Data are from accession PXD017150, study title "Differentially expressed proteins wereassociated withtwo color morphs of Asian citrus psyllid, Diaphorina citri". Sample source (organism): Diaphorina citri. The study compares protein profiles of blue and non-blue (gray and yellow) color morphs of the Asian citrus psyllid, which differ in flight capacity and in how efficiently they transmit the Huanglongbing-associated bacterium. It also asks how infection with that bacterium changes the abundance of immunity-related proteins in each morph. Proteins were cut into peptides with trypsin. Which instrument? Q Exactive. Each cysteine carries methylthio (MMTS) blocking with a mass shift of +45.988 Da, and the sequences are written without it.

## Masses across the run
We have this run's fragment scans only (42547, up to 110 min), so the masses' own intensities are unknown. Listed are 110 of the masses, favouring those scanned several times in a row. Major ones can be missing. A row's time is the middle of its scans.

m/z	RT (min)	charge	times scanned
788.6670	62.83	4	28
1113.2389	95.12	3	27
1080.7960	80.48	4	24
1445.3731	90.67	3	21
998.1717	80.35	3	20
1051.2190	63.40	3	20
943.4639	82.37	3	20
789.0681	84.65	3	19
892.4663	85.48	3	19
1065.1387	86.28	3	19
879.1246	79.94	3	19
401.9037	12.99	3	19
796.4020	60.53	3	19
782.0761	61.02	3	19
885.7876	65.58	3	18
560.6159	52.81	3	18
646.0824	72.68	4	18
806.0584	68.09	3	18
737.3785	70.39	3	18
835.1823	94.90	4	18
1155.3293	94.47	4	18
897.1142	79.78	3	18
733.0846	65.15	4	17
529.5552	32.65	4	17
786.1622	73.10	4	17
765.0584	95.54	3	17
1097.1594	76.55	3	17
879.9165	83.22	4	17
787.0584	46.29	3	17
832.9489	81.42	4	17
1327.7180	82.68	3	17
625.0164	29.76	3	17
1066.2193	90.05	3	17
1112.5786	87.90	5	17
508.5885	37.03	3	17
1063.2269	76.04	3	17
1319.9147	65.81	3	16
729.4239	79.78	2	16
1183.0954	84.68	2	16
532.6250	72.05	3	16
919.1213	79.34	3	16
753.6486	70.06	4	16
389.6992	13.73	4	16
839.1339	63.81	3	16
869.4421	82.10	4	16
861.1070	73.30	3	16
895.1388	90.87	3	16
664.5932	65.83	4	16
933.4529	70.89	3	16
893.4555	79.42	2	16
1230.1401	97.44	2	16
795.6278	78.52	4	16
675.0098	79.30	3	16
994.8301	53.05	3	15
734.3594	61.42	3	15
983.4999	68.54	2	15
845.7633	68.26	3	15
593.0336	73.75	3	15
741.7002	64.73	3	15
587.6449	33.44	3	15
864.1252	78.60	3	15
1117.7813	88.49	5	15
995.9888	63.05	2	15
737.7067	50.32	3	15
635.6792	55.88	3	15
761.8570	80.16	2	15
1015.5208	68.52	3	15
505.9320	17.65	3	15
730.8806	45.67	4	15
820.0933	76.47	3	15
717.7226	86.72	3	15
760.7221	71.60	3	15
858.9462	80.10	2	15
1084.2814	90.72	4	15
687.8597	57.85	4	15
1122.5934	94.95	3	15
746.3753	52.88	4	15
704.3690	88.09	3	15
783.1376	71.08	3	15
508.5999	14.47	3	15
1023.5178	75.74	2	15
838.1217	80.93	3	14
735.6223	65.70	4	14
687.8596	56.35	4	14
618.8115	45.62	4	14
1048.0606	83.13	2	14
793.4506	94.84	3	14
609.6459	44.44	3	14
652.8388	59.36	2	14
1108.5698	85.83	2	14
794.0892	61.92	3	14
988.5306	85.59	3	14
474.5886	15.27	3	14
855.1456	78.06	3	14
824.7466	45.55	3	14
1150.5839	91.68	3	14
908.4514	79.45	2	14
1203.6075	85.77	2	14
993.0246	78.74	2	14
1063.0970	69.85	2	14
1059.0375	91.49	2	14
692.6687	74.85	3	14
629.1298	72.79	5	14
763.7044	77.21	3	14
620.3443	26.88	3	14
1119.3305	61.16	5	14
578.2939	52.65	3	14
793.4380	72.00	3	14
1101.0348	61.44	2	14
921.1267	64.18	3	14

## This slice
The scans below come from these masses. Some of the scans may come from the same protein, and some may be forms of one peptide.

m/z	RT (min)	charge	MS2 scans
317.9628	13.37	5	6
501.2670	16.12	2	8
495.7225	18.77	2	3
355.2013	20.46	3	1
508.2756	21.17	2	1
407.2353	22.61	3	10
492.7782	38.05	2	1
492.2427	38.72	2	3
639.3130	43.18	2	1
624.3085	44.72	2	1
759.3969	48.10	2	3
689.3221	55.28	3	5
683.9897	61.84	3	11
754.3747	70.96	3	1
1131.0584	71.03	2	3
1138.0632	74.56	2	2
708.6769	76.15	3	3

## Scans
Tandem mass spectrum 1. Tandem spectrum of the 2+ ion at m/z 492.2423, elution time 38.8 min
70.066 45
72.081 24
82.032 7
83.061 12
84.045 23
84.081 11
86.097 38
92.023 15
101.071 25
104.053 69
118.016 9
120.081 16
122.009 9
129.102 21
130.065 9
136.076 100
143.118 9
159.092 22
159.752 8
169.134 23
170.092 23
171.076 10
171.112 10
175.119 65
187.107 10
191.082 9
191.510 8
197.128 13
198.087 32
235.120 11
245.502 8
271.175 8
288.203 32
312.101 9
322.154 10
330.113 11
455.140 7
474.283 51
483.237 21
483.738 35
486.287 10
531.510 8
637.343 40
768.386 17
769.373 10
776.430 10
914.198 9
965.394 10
What each peak is: 84.045 immonium Q-NH3; 86.097 immonium L/I; 101.071 a_1+; 104.053 immonium M; 136.076 immonium Y; 159.092 immonium W; 175.119 y_1+; 198.087 b_2-H2O+; 271.175 y_2-NH3+; 288.203 y_2+; 330.113 b_3-NH3+; 474.283 y_3+; 483.237 parent-H2O++; 637.343 y_4+; 768.386 y_5+
Call: QSMYWIR, 99%
Source protein: Mitochondrial-processing peptidase subunit beta (LOC103512280, A0A1S3D669)

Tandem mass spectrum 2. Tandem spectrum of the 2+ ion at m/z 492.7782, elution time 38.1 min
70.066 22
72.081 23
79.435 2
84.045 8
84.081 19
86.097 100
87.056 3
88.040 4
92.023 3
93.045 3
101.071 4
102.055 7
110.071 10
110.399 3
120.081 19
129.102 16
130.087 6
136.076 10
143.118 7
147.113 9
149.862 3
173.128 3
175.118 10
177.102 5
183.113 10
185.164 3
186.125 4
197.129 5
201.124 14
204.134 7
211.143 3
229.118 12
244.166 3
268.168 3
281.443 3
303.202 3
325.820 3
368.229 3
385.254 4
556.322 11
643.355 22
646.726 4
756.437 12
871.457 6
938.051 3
What each peak is: 70.066 immonium P; 86.097 immonium L/I; 87.056 immonium N; 88.040 immonium D; 175.118 y_1+; 201.124 a_2+; 211.143 internal PL; 229.118 b_2+; 368.229 y_3-NH3+; 385.254 y_3+; 556.322 y_5+; 643.355 y_6+; 756.437 y_7+; 871.457 y_8+
Call: LDLSGNPLR, 99%
Source protein: Leucine-rich repeat-containing protein 15 (LOC103519705, A0A3Q0JJN8)

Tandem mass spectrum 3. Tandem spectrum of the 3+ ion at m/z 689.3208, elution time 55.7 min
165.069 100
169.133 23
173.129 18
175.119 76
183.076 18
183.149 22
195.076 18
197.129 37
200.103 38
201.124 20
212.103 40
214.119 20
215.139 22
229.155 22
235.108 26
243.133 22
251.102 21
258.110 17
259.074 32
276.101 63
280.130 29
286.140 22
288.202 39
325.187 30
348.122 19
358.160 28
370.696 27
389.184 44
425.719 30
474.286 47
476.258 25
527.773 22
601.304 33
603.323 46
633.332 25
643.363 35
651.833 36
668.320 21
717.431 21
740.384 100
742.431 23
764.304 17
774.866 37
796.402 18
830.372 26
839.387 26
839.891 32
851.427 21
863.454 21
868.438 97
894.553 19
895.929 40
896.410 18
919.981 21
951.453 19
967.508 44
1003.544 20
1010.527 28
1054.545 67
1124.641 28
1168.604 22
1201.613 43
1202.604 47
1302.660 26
What each peak is: 175.119 y_1+; 212.103 b_2-CH4SO+; 215.139 internal LE-CO; 235.108 internal FS; 243.133 internal LE; 259.074 b_2-NH3+; 276.101 b_2+; 288.202 y_2+; 325.187 b_3-CH4SO+; 348.122 internal DMT; 358.160 internal LED; 370.696 y_5++; 389.184 b_3+; 425.719 y_6-H2O++; 474.286 y_3+; 527.773 y_8++; 601.304 y_9++; 603.323 y_4+; 651.833 y_10++; 740.384 y_5+; 764.304 b_6+; 774.866 y_12++; 830.372 y_13-H2O++; 839.387 y_13++; 839.891 y_13++ isotope; 868.438 y_6+; 895.929 y_14++; 951.453 y_15-NH3++; 967.508 y_7+; 1054.545 y_8+; 1201.613 y_9+; 1302.660 y_10+
Call: M[Oxidation]QLEDMTFSVQHEWIR, 99%
Source protein: Mitochondrial-processing peptidase subunit beta (LOC103512280, A0A1S3D669)

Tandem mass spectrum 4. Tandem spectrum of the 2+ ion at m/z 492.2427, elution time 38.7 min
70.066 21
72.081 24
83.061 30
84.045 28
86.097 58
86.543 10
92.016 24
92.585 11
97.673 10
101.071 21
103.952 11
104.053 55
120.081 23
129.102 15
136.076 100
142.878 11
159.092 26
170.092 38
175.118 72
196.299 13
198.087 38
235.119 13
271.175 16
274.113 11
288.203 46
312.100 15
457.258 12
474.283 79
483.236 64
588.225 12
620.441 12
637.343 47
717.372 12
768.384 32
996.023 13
The same precursor as scan 1 and at about the same time. The peaks in common include that scan's y_1+, y_2+, y_3+, y_4+ and y_5+.
What each peak is: 84.045 immonium Q-NH3; 86.097 immonium L/I; 101.071 a_1+; 104.053 immonium M; 136.076 immonium Y; 159.092 immonium W; 175.118 y_1+; 198.087 b_2-H2O+; 271.175 y_2-NH3+; 288.203 y_2+; 457.258 y_3-NH3+; 474.283 y_3+; 483.236 parent-H2O++; 637.343 y_4+; 768.384 y_5+
Call: QSMYWIR, 99%
Source protein: Mitochondrial-processing peptidase subunit beta (LOC103512280, A0A1S3D669)

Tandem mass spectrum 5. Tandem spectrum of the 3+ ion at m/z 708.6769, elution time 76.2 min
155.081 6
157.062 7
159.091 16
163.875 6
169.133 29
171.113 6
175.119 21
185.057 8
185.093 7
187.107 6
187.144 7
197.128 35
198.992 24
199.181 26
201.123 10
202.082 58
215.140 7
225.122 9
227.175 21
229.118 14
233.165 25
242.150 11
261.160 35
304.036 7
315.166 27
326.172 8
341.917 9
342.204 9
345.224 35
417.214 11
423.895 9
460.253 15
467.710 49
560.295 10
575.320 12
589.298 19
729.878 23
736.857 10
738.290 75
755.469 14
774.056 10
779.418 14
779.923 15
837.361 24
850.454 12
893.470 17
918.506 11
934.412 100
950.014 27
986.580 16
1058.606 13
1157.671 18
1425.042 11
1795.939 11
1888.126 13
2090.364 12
What each peak is: 169.133 internal PV-CO; 171.113 internal IG; 175.119 y_1+; 185.057 b_2-NH3+; 197.128 internal PV; 201.123 internal LD-CO; 202.082 b_2+; 229.118 internal LD; 233.165 internal LF-CO; 242.150 internal LQ; 261.160 internal LF; 315.166 b_3+; 345.224 y_3+; 460.253 y_4+; 467.710 y_8++; 575.320 b_5+; 589.298 y_5+; 738.290 y_6+; 837.361 y_7+; 934.412 y_8+
Call: SNLFLQLDGTTPVCEDIGR, 99%
Source protein: Mitochondrial-processing peptidase subunit beta (LOC103512280, A0A1S3D669)

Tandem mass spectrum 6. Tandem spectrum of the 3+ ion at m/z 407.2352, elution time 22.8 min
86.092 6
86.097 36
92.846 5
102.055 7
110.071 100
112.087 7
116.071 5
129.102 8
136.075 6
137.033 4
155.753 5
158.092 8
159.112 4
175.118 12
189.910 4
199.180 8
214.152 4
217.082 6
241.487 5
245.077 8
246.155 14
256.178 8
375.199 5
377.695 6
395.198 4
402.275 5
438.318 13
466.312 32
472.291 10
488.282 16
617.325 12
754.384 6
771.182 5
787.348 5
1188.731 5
What each peak is: 86.097 immonium L/I; 102.055 immonium E; 110.071 immonium H; 112.087 immonium R-NH3; 158.092 y_1-NH3+; 175.118 y_1+; 246.155 y_2+; 256.178 b_2+; 375.199 y_3+; 377.695 y_6++; 438.318 a_4+; 466.312 b_4+; 488.282 y_4+; 617.325 y_5+; 754.384 y_6+
Call: RVPLHELEAR, 99%
Source protein: Mitochondrial-processing peptidase subunit beta (LOC103512280, A0A1S3D669)

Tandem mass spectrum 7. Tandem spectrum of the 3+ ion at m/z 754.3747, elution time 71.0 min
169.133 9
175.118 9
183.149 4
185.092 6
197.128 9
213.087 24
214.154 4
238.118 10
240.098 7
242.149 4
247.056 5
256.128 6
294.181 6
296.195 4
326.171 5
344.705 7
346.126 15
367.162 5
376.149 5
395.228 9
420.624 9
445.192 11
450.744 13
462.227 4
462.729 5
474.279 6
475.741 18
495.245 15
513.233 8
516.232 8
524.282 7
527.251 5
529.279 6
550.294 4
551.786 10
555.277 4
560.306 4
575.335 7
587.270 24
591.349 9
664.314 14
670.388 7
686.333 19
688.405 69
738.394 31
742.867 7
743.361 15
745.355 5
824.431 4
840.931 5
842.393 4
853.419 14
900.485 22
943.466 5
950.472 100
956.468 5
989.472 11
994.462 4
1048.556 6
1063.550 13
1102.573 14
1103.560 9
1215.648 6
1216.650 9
What each peak is: 169.133 internal PV-CO; 175.118 y_1+; 185.092 internal PD-CO; 197.128 internal PV; 213.087 internal PD; 214.154 internal QL-CO; 238.118 internal GPT-H2O; 242.149 internal QL; 247.056 b_2+; 256.128 internal GPT; 296.195 internal PVV; 326.171 internal LPD; 346.126 b_3+; 376.149 internal PDY; 445.192 b_4+; 474.279 y_3+; 475.741 y_7++; 516.232 b_5+; 575.335 y_4+; 587.270 b_6+; 686.333 b_7+; 738.394 y_5+; 743.361 b_8+; 853.419 y_6+; 950.472 y_7+; 1063.550 y_8+
Call: CPVVAAVGPTEQLPDYTWLR, 99%
Source protein: Mitochondrial-processing peptidase subunit beta (LOC103512280, A0A1S3D669)

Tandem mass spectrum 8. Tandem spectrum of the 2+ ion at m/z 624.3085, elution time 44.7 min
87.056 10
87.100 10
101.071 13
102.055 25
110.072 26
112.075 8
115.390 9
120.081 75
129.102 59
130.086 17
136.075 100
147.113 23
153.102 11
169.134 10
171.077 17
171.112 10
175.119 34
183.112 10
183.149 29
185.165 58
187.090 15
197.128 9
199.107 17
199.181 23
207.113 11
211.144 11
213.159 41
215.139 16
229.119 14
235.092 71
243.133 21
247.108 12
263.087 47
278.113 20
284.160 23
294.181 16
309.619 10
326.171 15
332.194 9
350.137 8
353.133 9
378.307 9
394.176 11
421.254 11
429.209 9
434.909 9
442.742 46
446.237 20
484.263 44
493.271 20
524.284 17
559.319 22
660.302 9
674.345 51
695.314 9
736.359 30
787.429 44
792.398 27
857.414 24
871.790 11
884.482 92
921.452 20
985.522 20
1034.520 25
What each peak is: 87.056 immonium N; 129.102 y_1-H2O+; 130.086 y_1-NH3+; 147.113 y_1+; 235.092 a_2+; 263.087 b_2+; 326.171 internal PLD; 332.194 y_3+; 429.209 y_4-NH3+; 442.742 y_8++; 446.237 y_4+; 484.263 y_9-H2O++; 493.271 y_9++; 559.319 y_5+; 674.345 y_6+; 787.429 y_7+; 884.482 y_8+; 985.522 y_9+
Call: LCTPLDINNAK, 99%
Source protein: Serine protease K12H4.7 (LOC103512024, A0A1S3D610)

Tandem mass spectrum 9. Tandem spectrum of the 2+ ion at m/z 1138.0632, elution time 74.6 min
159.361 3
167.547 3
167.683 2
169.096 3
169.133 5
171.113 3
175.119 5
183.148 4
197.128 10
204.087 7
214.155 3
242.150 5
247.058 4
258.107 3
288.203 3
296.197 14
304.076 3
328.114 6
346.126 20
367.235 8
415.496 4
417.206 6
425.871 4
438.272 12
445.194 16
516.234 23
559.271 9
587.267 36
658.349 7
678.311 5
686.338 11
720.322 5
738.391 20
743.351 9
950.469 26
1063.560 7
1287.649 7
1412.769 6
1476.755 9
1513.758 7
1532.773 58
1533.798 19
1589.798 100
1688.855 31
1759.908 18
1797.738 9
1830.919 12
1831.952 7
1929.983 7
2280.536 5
Against scan 7, this peptide measures about 14.01 Da heavier. Shared peaks include that scan's b_5+, b_6+, b_7+, b_8+, y_1+, y_5+, y_7+ and y_8+.
What each peak is: 169.133 internal PV-CO; 171.113 internal VA; 175.119 y_1+; 197.128 internal PV; 214.155 internal QL-CO; 242.150 internal QL; 247.058 b_2+; 288.203 y_2+; 296.197 internal PVV; 328.114 b_3-H2O+; 346.126 b_3+; 367.235 internal PVVA; 438.272 internal PVVAA; 445.194 b_4+; 516.234 b_5+; 559.271 a_6+; 587.267 b_6+; 686.338 b_7+; 738.391 y_5+; 743.351 b_8+; 950.469 y_7+; 1063.560 y_8+; 1532.773 y_12+; 1589.798 y_13+; 1688.855 y_14+; 1759.908 y_15+; 1830.919 y_16+; 1929.983 y_17+
Call: CPVVAAVGPTE[Methyl]QLPDYTWLR, 85%
Source protein: Mitochondrial-processing peptidase subunit beta (LOC103512280, A0A1S3D669)

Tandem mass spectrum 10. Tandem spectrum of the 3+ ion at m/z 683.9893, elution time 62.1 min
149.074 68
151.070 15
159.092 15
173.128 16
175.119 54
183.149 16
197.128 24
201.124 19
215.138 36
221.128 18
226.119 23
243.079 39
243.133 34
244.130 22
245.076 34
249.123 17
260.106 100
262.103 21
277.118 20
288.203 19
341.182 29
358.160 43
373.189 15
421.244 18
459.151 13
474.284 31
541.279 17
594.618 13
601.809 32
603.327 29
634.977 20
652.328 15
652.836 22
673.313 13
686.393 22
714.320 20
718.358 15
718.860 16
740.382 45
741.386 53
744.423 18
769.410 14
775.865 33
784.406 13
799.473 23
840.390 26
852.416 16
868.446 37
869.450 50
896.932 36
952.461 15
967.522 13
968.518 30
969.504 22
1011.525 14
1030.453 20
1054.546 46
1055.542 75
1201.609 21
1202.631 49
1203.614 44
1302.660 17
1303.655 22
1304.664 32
Against scan 3, the neutral mass is about 15.99 Da lighter. Shared peaks include scan 3's y_3+, y_4+, y_5+, y_6+, y_7+, y_8+, y_9+ and y_10+. Moved by the same mass: scan 3's b_2+ to 260.106, b_3+ to 373.189.
What each peak is: 159.092 immonium W; 175.119 y_1+; 243.079 b_2-NH3+; 260.106 b_2+; 288.203 y_2+; 358.160 internal LED; 373.189 b_3+; 474.284 y_3+; 603.327 y_4+; 740.382 y_5+; 868.446 y_6+; 967.522 y_7+; 1054.546 y_8+; 1201.609 y_9+; 1302.660 y_10+; 1303.655 y_10+ isotope; 1304.664 y_10+ 2nd isotope
Call: MQLEDMTFSVQHEWIR, 99%
Source protein: Mitochondrial-processing peptidase subunit beta (LOC103512280, A0A1S3D669)

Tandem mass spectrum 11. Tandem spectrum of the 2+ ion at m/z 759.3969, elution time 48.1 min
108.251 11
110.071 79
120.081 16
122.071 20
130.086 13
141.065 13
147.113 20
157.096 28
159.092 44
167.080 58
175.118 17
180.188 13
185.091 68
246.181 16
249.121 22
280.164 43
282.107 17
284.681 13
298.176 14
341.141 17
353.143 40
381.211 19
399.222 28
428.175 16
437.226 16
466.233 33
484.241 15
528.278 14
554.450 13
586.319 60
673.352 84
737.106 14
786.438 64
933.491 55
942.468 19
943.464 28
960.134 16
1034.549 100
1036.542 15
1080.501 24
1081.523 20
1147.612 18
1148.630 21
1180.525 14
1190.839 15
What each peak is: no ion series assigned
Call: not identified

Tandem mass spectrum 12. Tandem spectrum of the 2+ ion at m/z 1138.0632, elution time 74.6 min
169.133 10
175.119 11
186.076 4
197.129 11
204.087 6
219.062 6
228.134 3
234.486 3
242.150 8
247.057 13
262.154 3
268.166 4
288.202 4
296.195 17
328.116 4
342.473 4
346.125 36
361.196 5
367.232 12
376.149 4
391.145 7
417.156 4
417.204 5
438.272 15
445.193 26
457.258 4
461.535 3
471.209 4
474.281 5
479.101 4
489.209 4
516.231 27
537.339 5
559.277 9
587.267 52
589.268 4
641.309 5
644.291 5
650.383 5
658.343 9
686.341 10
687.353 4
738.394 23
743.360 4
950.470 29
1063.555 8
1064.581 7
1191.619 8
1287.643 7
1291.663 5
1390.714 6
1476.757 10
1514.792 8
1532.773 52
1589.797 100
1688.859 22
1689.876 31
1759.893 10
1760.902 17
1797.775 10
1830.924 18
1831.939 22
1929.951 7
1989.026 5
The same precursor as scan 9 and at about the same time. Recurring here: scan 9's y_5+, y_7+, y_8+, y_12+, y_13+, y_14+, y_15+ and y_16+.
What each peak is: 169.133 internal PV-CO; 175.119 y_1+; 197.129 internal PV; 219.062 a_2+; 228.134 internal AVG; 242.150 internal QL; 247.057 b_2+; 288.202 y_2+; 296.195 internal PVV; 328.116 b_3-H2O+; 346.125 b_3+; 367.232 internal PVVA; 376.149 internal PDY; 438.272 internal PVVAA; 445.193 b_4+; 457.258 y_3-NH3+; 474.281 y_3+; 516.231 b_5+; 537.339 internal PVVAAV; 559.277 a_6+; 587.267 b_6+; 658.343 a_7+; 686.341 b_7+; 738.394 y_5+; 743.360 b_8+; 950.470 y_7+; 1063.555 y_8+; 1191.619 y_9+; 1532.773 y_12+; 1589.797 y_13+; 1688.859 y_14+; 1689.876 y_14+ isotope; 1759.893 y_15+; 1760.902 y_15+ isotope; 1830.924 y_16+; 1831.939 y_16+ isotope
Call: CPVVAAVGPTE[Methyl]QLPDYTWLR, 85%
Source protein: Mitochondrial-processing peptidase subunit beta (LOC103512280, A0A1S3D669)

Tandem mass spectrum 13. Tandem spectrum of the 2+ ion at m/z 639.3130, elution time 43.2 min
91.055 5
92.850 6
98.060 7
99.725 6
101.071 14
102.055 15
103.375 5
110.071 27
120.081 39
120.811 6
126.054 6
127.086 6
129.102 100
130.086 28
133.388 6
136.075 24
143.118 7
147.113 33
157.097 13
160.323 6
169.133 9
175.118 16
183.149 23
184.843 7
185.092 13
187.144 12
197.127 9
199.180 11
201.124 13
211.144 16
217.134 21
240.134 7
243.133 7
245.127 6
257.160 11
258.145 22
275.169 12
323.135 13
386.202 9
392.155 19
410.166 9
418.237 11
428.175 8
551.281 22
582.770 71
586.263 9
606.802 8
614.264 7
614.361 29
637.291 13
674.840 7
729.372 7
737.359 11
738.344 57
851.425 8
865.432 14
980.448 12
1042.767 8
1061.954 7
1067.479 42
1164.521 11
What each peak is: 101.071 immonium Q; 102.055 immonium E; 120.081 immonium F; 129.102 y_1-H2O+; 130.086 y_1-NH3+; 147.113 y_1+; 183.149 a_2+; 211.144 b_2+; 257.160 y_2-H2O+; 258.145 y_2-NH3+; 275.169 y_2+; 386.202 y_3-H2O+; 428.175 internal PSDQ; 551.281 y_4+; 582.770 y_9++; 737.359 y_5+; 980.448 y_7+; 1067.479 y_8+; 1164.521 y_9+
Call: LPSDQWFEQK, 99%
Source protein: Serine protease K12H4.7 (LOC103512024, A0A1S3D610)

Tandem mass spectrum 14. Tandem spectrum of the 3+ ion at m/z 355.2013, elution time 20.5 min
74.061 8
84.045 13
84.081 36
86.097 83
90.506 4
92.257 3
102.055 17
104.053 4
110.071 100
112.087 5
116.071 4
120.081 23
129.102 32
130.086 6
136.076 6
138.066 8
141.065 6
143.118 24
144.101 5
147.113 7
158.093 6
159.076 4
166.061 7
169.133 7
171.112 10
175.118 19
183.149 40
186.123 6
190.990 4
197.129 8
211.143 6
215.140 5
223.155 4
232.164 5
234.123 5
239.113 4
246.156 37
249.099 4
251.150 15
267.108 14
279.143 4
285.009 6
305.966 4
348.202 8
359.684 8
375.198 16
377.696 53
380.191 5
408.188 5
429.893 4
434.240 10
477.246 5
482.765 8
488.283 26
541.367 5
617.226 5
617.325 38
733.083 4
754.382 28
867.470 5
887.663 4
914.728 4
Against scan 6, the neutral mass is about 156.10 Da lighter. Shared peaks include that scan's y_1+, y_2+, y_3+, y_4+, y_5+, y_6+ and y_6++.
What each peak is: 84.045 immonium E-H2O; 86.097 immonium L/I; 102.055 immonium E; 110.071 immonium H; 112.087 immonium R-NH3; 158.093 y_1-NH3+; 169.133 a_2+; 175.118 y_1+; 183.149 internal PL-CO; 197.129 b_2+; 211.143 internal PL; 223.155 internal LH-CO; 239.113 internal HE-CO; 246.156 y_2+; 249.099 internal HE-H2O; 251.150 internal LH; 267.108 internal HE; 348.202 internal PLH; 375.198 y_3+; 377.696 y_6++; 380.191 internal LHE; 434.240 y_7++; 477.246 internal PLHE; 482.765 y_8++; 488.283 y_4+; 617.325 y_5+; 754.382 y_6+; 867.470 y_7+
Call: VPLHELEAR, 99%
Source protein: Mitochondrial-processing peptidase subunit beta (LOC103512280, A0A1S3D669)

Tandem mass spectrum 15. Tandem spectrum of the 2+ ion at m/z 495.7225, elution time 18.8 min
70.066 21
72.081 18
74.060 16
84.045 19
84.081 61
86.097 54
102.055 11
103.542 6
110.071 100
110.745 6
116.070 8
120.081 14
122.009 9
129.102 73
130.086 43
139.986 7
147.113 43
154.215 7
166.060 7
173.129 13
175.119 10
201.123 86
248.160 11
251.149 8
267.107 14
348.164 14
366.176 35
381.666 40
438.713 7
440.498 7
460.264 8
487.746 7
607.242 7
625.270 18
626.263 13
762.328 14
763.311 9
What each peak is: 72.081 immonium V; 74.060 immonium T; 84.045 immonium E-H2O; 84.081 immonium K-NH3; 86.097 immonium L/I; 102.055 immonium E; 110.071 immonium H; 129.102 y_1-H2O+; 130.086 y_1-NH3+; 147.113 y_1+; 201.123 a_2+; 248.160 y_2+; 251.149 internal IH; 267.107 internal HE; 348.164 b_3-H2O+; 366.176 b_3+; 381.666 y_6++; 625.270 y_5+; 762.328 y_6+
Call: DIHEVCTK, 70%
Source protein: Mitochondrial-processing peptidase subunit beta (LOC103512280, A0A1S3D669), if the peptide is right

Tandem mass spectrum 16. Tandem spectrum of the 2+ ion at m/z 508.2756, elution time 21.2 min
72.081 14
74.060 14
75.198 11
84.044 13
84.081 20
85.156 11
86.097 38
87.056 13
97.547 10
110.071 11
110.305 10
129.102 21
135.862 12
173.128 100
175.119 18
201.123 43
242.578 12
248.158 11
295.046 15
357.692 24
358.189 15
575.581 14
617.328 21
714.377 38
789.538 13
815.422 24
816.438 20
What each peak is: 72.081 immonium V; 74.060 a_1+; 84.044 immonium E-H2O; 173.128 a_2+; 175.119 y_1+; 201.123 b_2+; 357.692 y_6++; 617.328 y_5+; 714.377 y_6+; 815.422 y_7+
Call: TVTPAE[Methyl]VER, 45% / TVTPAEVE[Methyl]R, 45%
Source protein: Mitochondrial-processing peptidase subunit beta (LOC103512280, A0A1S3D669)

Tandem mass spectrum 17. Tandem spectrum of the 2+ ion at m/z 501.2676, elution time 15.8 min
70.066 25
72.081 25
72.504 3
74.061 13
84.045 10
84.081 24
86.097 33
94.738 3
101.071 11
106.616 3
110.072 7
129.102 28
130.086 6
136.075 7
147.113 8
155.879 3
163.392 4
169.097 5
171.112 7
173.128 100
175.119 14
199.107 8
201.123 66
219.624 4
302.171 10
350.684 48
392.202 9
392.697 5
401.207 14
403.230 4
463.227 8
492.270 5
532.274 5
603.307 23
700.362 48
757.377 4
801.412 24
What each peak is: 70.066 immonium P; 72.081 immonium V; 74.061 a_1+; 84.045 immonium E-H2O; 169.097 internal PA; 171.112 internal TP-CO; 173.128 a_2+; 175.119 y_1+; 199.107 internal TP; 201.123 b_2+; 302.171 b_3+; 350.684 y_6++; 392.202 y_7-H2O++; 392.697 y_7-NH3++; 401.207 y_7++; 403.230 y_3+; 532.274 y_4+; 603.307 y_5+; 700.362 y_6+; 801.412 y_7+
Call: TVTPAEVER, 99%
Source protein: Mitochondrial-processing peptidase subunit beta (LOC103512280, A0A1S3D669)

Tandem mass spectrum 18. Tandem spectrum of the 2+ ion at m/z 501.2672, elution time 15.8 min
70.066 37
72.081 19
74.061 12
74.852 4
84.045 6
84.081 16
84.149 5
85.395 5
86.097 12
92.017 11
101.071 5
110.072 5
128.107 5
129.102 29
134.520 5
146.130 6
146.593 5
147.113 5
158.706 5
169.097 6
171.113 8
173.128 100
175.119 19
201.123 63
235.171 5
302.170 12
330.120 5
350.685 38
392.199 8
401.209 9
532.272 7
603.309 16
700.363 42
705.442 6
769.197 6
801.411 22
The same precursor as scan 17 and at about the same time. Shared peaks include that scan's b_3+, y_1+, y_4+, y_5+, y_6+, y_6++, y_7+ and y_7++.
What each peak is: 70.066 immonium P; 72.081 immonium V; 74.061 a_1+; 84.045 immonium E-H2O; 169.097 internal PA; 173.128 a_2+; 175.119 y_1+; 201.123 b_2+; 302.170 b_3+; 350.685 y_6++; 392.199 y_7-H2O++; 401.209 y_7++; 532.272 y_4+; 603.309 y_5+; 700.363 y_6+; 801.411 y_7+
Call: TVTPAEVER, 99%
Source protein: Mitochondrial-processing peptidase subunit beta (LOC103512280, A0A1S3D669)

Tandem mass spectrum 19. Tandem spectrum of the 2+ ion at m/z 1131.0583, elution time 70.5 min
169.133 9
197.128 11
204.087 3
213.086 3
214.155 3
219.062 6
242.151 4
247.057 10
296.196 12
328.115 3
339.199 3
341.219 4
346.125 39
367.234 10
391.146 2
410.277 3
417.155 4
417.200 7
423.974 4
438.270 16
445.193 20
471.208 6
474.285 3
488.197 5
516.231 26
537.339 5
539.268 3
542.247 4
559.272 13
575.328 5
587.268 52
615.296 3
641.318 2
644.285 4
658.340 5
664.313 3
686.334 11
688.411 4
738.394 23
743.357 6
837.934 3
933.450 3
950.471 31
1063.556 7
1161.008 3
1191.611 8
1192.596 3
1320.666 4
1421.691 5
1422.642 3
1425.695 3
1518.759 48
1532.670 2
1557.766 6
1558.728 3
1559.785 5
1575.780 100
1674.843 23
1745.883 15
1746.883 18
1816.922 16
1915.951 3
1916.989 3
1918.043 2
Same neutral mass as scan 7, at another charge and at about the same time. The peaks in common include that scan's b_6+, b_7+, b_8+, y_3+, y_4+, y_5+, y_7+ and y_8+.
What each peak is: 169.133 internal PV-CO; 197.128 internal PV; 213.086 internal PD; 214.155 internal QL-CO; 219.062 a_2+; 242.151 internal QL; 247.057 b_2+; 296.196 internal PVV; 328.115 b_3-H2O+; 341.219 internal VVAA; 346.125 b_3+; 367.234 internal PVVA; 417.200 a_4+; 438.270 internal PVVAA; 445.193 b_4+; 474.285 y_3+; 516.231 b_5+; 537.339 internal PVVAAV; 559.272 a_6+; 575.328 y_4+; 587.268 b_6+; 658.340 a_7+; 686.334 b_7+; 738.394 y_5+; 743.357 b_8+; 837.934 y_14++; 933.450 y_7-NH3+; 950.471 y_7+; 1063.556 y_8+; 1191.611 y_9+; 1320.666 y_10+; 1518.759 y_12+; 1557.766 y_13-H2O+; 1575.780 y_13+; 1674.843 y_14+; 1745.883 y_15+; 1746.883 y_15+ isotope; 1816.922 y_16+
Call: CPVVAAVGPTEQLPDYTWLR, 99%
Source protein: Mitochondrial-processing peptidase subunit beta (LOC103512280, A0A1S3D669)

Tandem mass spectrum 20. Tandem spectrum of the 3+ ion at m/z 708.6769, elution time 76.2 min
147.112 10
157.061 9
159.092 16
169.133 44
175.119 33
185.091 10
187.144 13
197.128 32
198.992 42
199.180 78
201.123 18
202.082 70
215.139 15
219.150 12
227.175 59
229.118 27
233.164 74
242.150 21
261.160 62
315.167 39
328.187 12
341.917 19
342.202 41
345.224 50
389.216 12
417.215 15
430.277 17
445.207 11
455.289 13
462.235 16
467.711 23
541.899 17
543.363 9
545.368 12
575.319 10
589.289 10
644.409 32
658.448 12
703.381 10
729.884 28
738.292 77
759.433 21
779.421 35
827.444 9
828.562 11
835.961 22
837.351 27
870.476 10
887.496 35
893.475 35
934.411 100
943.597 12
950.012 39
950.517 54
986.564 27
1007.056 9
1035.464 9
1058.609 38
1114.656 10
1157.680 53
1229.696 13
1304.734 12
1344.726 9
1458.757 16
Same precursor as scan 5 and at about the same time. The peaks in common include that scan's b_5+, y_1+, y_3+, y_5+, y_6+, y_7+, y_8+ and y_8++.
What each peak is: 175.119 y_1+; 202.082 b_2+; 315.167 b_3+; 345.224 y_3+; 389.216 internal FLQ; 445.207 b_4-NH3+; 462.235 b_4+; 467.711 y_8++; 575.319 b_5+; 589.289 y_5+; 703.381 b_6+; 738.292 y_6+; 837.351 y_7+; 934.411 y_8+; 1035.464 y_9+
Call: SNLFLQLDGTTPVCEDIGR, 99%
Source protein: Mitochondrial-processing peptidase subunit beta (LOC103512280, A0A1S3D669)
Probable co-eluting peptide: ILIDLVNDDKVQDTLAALR, charge 3, m/z 709.06; its peaks: 227.175 b_2+; 430.277 y_4+; 455.289 b_4+; 543.363 y_5+; 644.409 y_6+; 759.433 y_7+; 887.496 y_8+; 986.564 y_9+; 1114.656 y_10+; 1458.757 y_13+

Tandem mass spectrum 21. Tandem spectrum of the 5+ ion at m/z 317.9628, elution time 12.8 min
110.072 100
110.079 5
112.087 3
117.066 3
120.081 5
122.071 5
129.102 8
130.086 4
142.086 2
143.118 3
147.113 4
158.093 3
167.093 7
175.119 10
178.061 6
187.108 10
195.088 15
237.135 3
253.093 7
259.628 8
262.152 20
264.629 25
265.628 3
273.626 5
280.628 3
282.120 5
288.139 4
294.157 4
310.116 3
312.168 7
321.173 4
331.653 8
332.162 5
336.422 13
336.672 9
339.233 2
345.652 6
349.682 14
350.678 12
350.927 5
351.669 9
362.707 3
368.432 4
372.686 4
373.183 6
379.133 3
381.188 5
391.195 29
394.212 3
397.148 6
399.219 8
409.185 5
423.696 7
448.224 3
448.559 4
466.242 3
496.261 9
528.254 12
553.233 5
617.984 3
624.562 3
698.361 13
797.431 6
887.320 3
What each peak is: no ion series assigned
Call: unknown

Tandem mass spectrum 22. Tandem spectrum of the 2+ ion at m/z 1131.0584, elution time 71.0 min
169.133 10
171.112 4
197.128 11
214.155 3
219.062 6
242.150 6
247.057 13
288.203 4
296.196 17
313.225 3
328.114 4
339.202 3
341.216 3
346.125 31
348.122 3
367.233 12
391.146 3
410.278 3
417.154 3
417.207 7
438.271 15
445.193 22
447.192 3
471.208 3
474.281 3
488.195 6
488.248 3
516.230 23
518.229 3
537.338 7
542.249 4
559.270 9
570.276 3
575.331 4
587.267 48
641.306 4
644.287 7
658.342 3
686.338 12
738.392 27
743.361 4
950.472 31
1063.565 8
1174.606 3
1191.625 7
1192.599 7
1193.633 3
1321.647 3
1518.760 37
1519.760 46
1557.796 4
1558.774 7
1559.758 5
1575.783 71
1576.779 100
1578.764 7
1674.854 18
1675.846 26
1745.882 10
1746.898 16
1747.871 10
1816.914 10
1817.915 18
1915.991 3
The same neutral mass as scan 7, in a different charge state and at about the same time. Recurring here: scan 7's b_6+, b_7+, b_8+, y_3+, y_4+, y_5+, y_7+ and y_8+.
What each peak is: 169.133 internal PV-CO; 171.112 internal VA; 197.128 internal PV; 214.155 internal QL-CO; 219.062 a_2+; 242.150 internal QL; 247.057 b_2+; 288.203 y_2+; 296.196 internal PVV; 328.114 b_3-H2O+; 339.202 internal QLP; 341.216 internal VVAA; 346.125 b_3+; 367.233 internal PVVA; 438.271 internal PVVAA; 445.193 b_4+; 474.281 y_3+; 516.230 b_5+; 537.338 internal PVVAAV; 559.270 a_6+; 575.331 y_4+; 587.267 b_6+; 658.342 a_7+; 686.338 b_7+; 738.392 y_5+; 743.361 b_8+; 950.472 y_7+; 1063.565 y_8+; 1191.625 y_9+; 1518.760 y_12+; 1519.760 y_12+ isotope; 1575.783 y_13+; 1576.779 y_13+ isotope; 1674.854 y_14+; 1675.846 y_14+ isotope; 1745.882 y_15+; 1746.898 y_15+ isotope; 1816.914 y_16+; 1817.915 y_16+ isotope; 1915.991 y_17+
Call: CPVVAAVGPTEQLPDYTWLR, 99%
Source protein: Mitochondrial-processing peptidase subunit beta (LOC103512280, A0A1S3D669)

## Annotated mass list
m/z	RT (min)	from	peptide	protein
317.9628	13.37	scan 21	unknown	-
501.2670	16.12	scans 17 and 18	TVTPAEVER	Mitochondrial-processing peptidase subunit beta (A0A1S3D669)
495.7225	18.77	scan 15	DIHEVCTK (uncertain)	Mitochondrial-processing peptidase subunit beta (A0A1S3D669), if the peptide is right
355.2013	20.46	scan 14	VPLHELEAR	Mitochondrial-processing peptidase subunit beta (A0A1S3D669)
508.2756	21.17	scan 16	TVTPAE[Methyl]VER (site uncertain)	Mitochondrial-processing peptidase subunit beta (A0A1S3D669)
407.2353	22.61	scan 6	RVPLHELEAR	Mitochondrial-processing peptidase subunit beta (A0A1S3D669)
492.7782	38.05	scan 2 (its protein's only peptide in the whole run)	LDLSGNPLR	Leucine-rich repeat-containing protein 15 (A0A3Q0JJN8) (rests on one peptide)
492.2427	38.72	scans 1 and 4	QSMYWIR	Mitochondrial-processing peptidase subunit beta (A0A1S3D669)
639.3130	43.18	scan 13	LPSDQWFEQK	Serine protease K12H4.7 (A0A1S3D610)
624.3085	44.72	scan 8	LCTPLDINNAK	Serine protease K12H4.7 (A0A1S3D610)
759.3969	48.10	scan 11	unknown	-
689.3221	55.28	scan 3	M[Oxidation]QLEDMTFSVQHEWIR	Mitochondrial-processing peptidase subunit beta (A0A1S3D669)
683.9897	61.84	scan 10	MQLEDMTFSVQHEWIR	Mitochondrial-processing peptidase subunit beta (A0A1S3D669)
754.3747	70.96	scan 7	CPVVAAVGPTEQLPDYTWLR	Mitochondrial-processing peptidase subunit beta (A0A1S3D669)
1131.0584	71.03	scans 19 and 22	CPVVAAVGPTEQLPDYTWLR	Mitochondrial-processing peptidase subunit beta (A0A1S3D669)
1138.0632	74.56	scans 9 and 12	CPVVAAVGPTE[Methyl]QLPDYTWLR	Mitochondrial-processing peptidase subunit beta (A0A1S3D669)
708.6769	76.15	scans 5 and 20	SNLFLQLDGTTPVCEDIGR	Mitochondrial-processing peptidase subunit beta (A0A1S3D669)

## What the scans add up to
- Scans 1, 3, 4, 5, 6, 7, 9, 10, 12, 14, 16, 17, 18, 19, 20 and 22: 7 peptides of Mitochondrial-processing peptidase subunit beta (LOC103512280, A0A1S3D669). These scans cover residues 269-284, 288-296, 303-321, 329-338 and 359-385 of its 386 residues. Scan 15 may belong here too.
- Scans 8 and 13: 2 peptides of Serine protease K12H4.7 (LOC103512024, A0A1S3D610). These scans cover residues 47-56 and 256-266 of its 360 residues.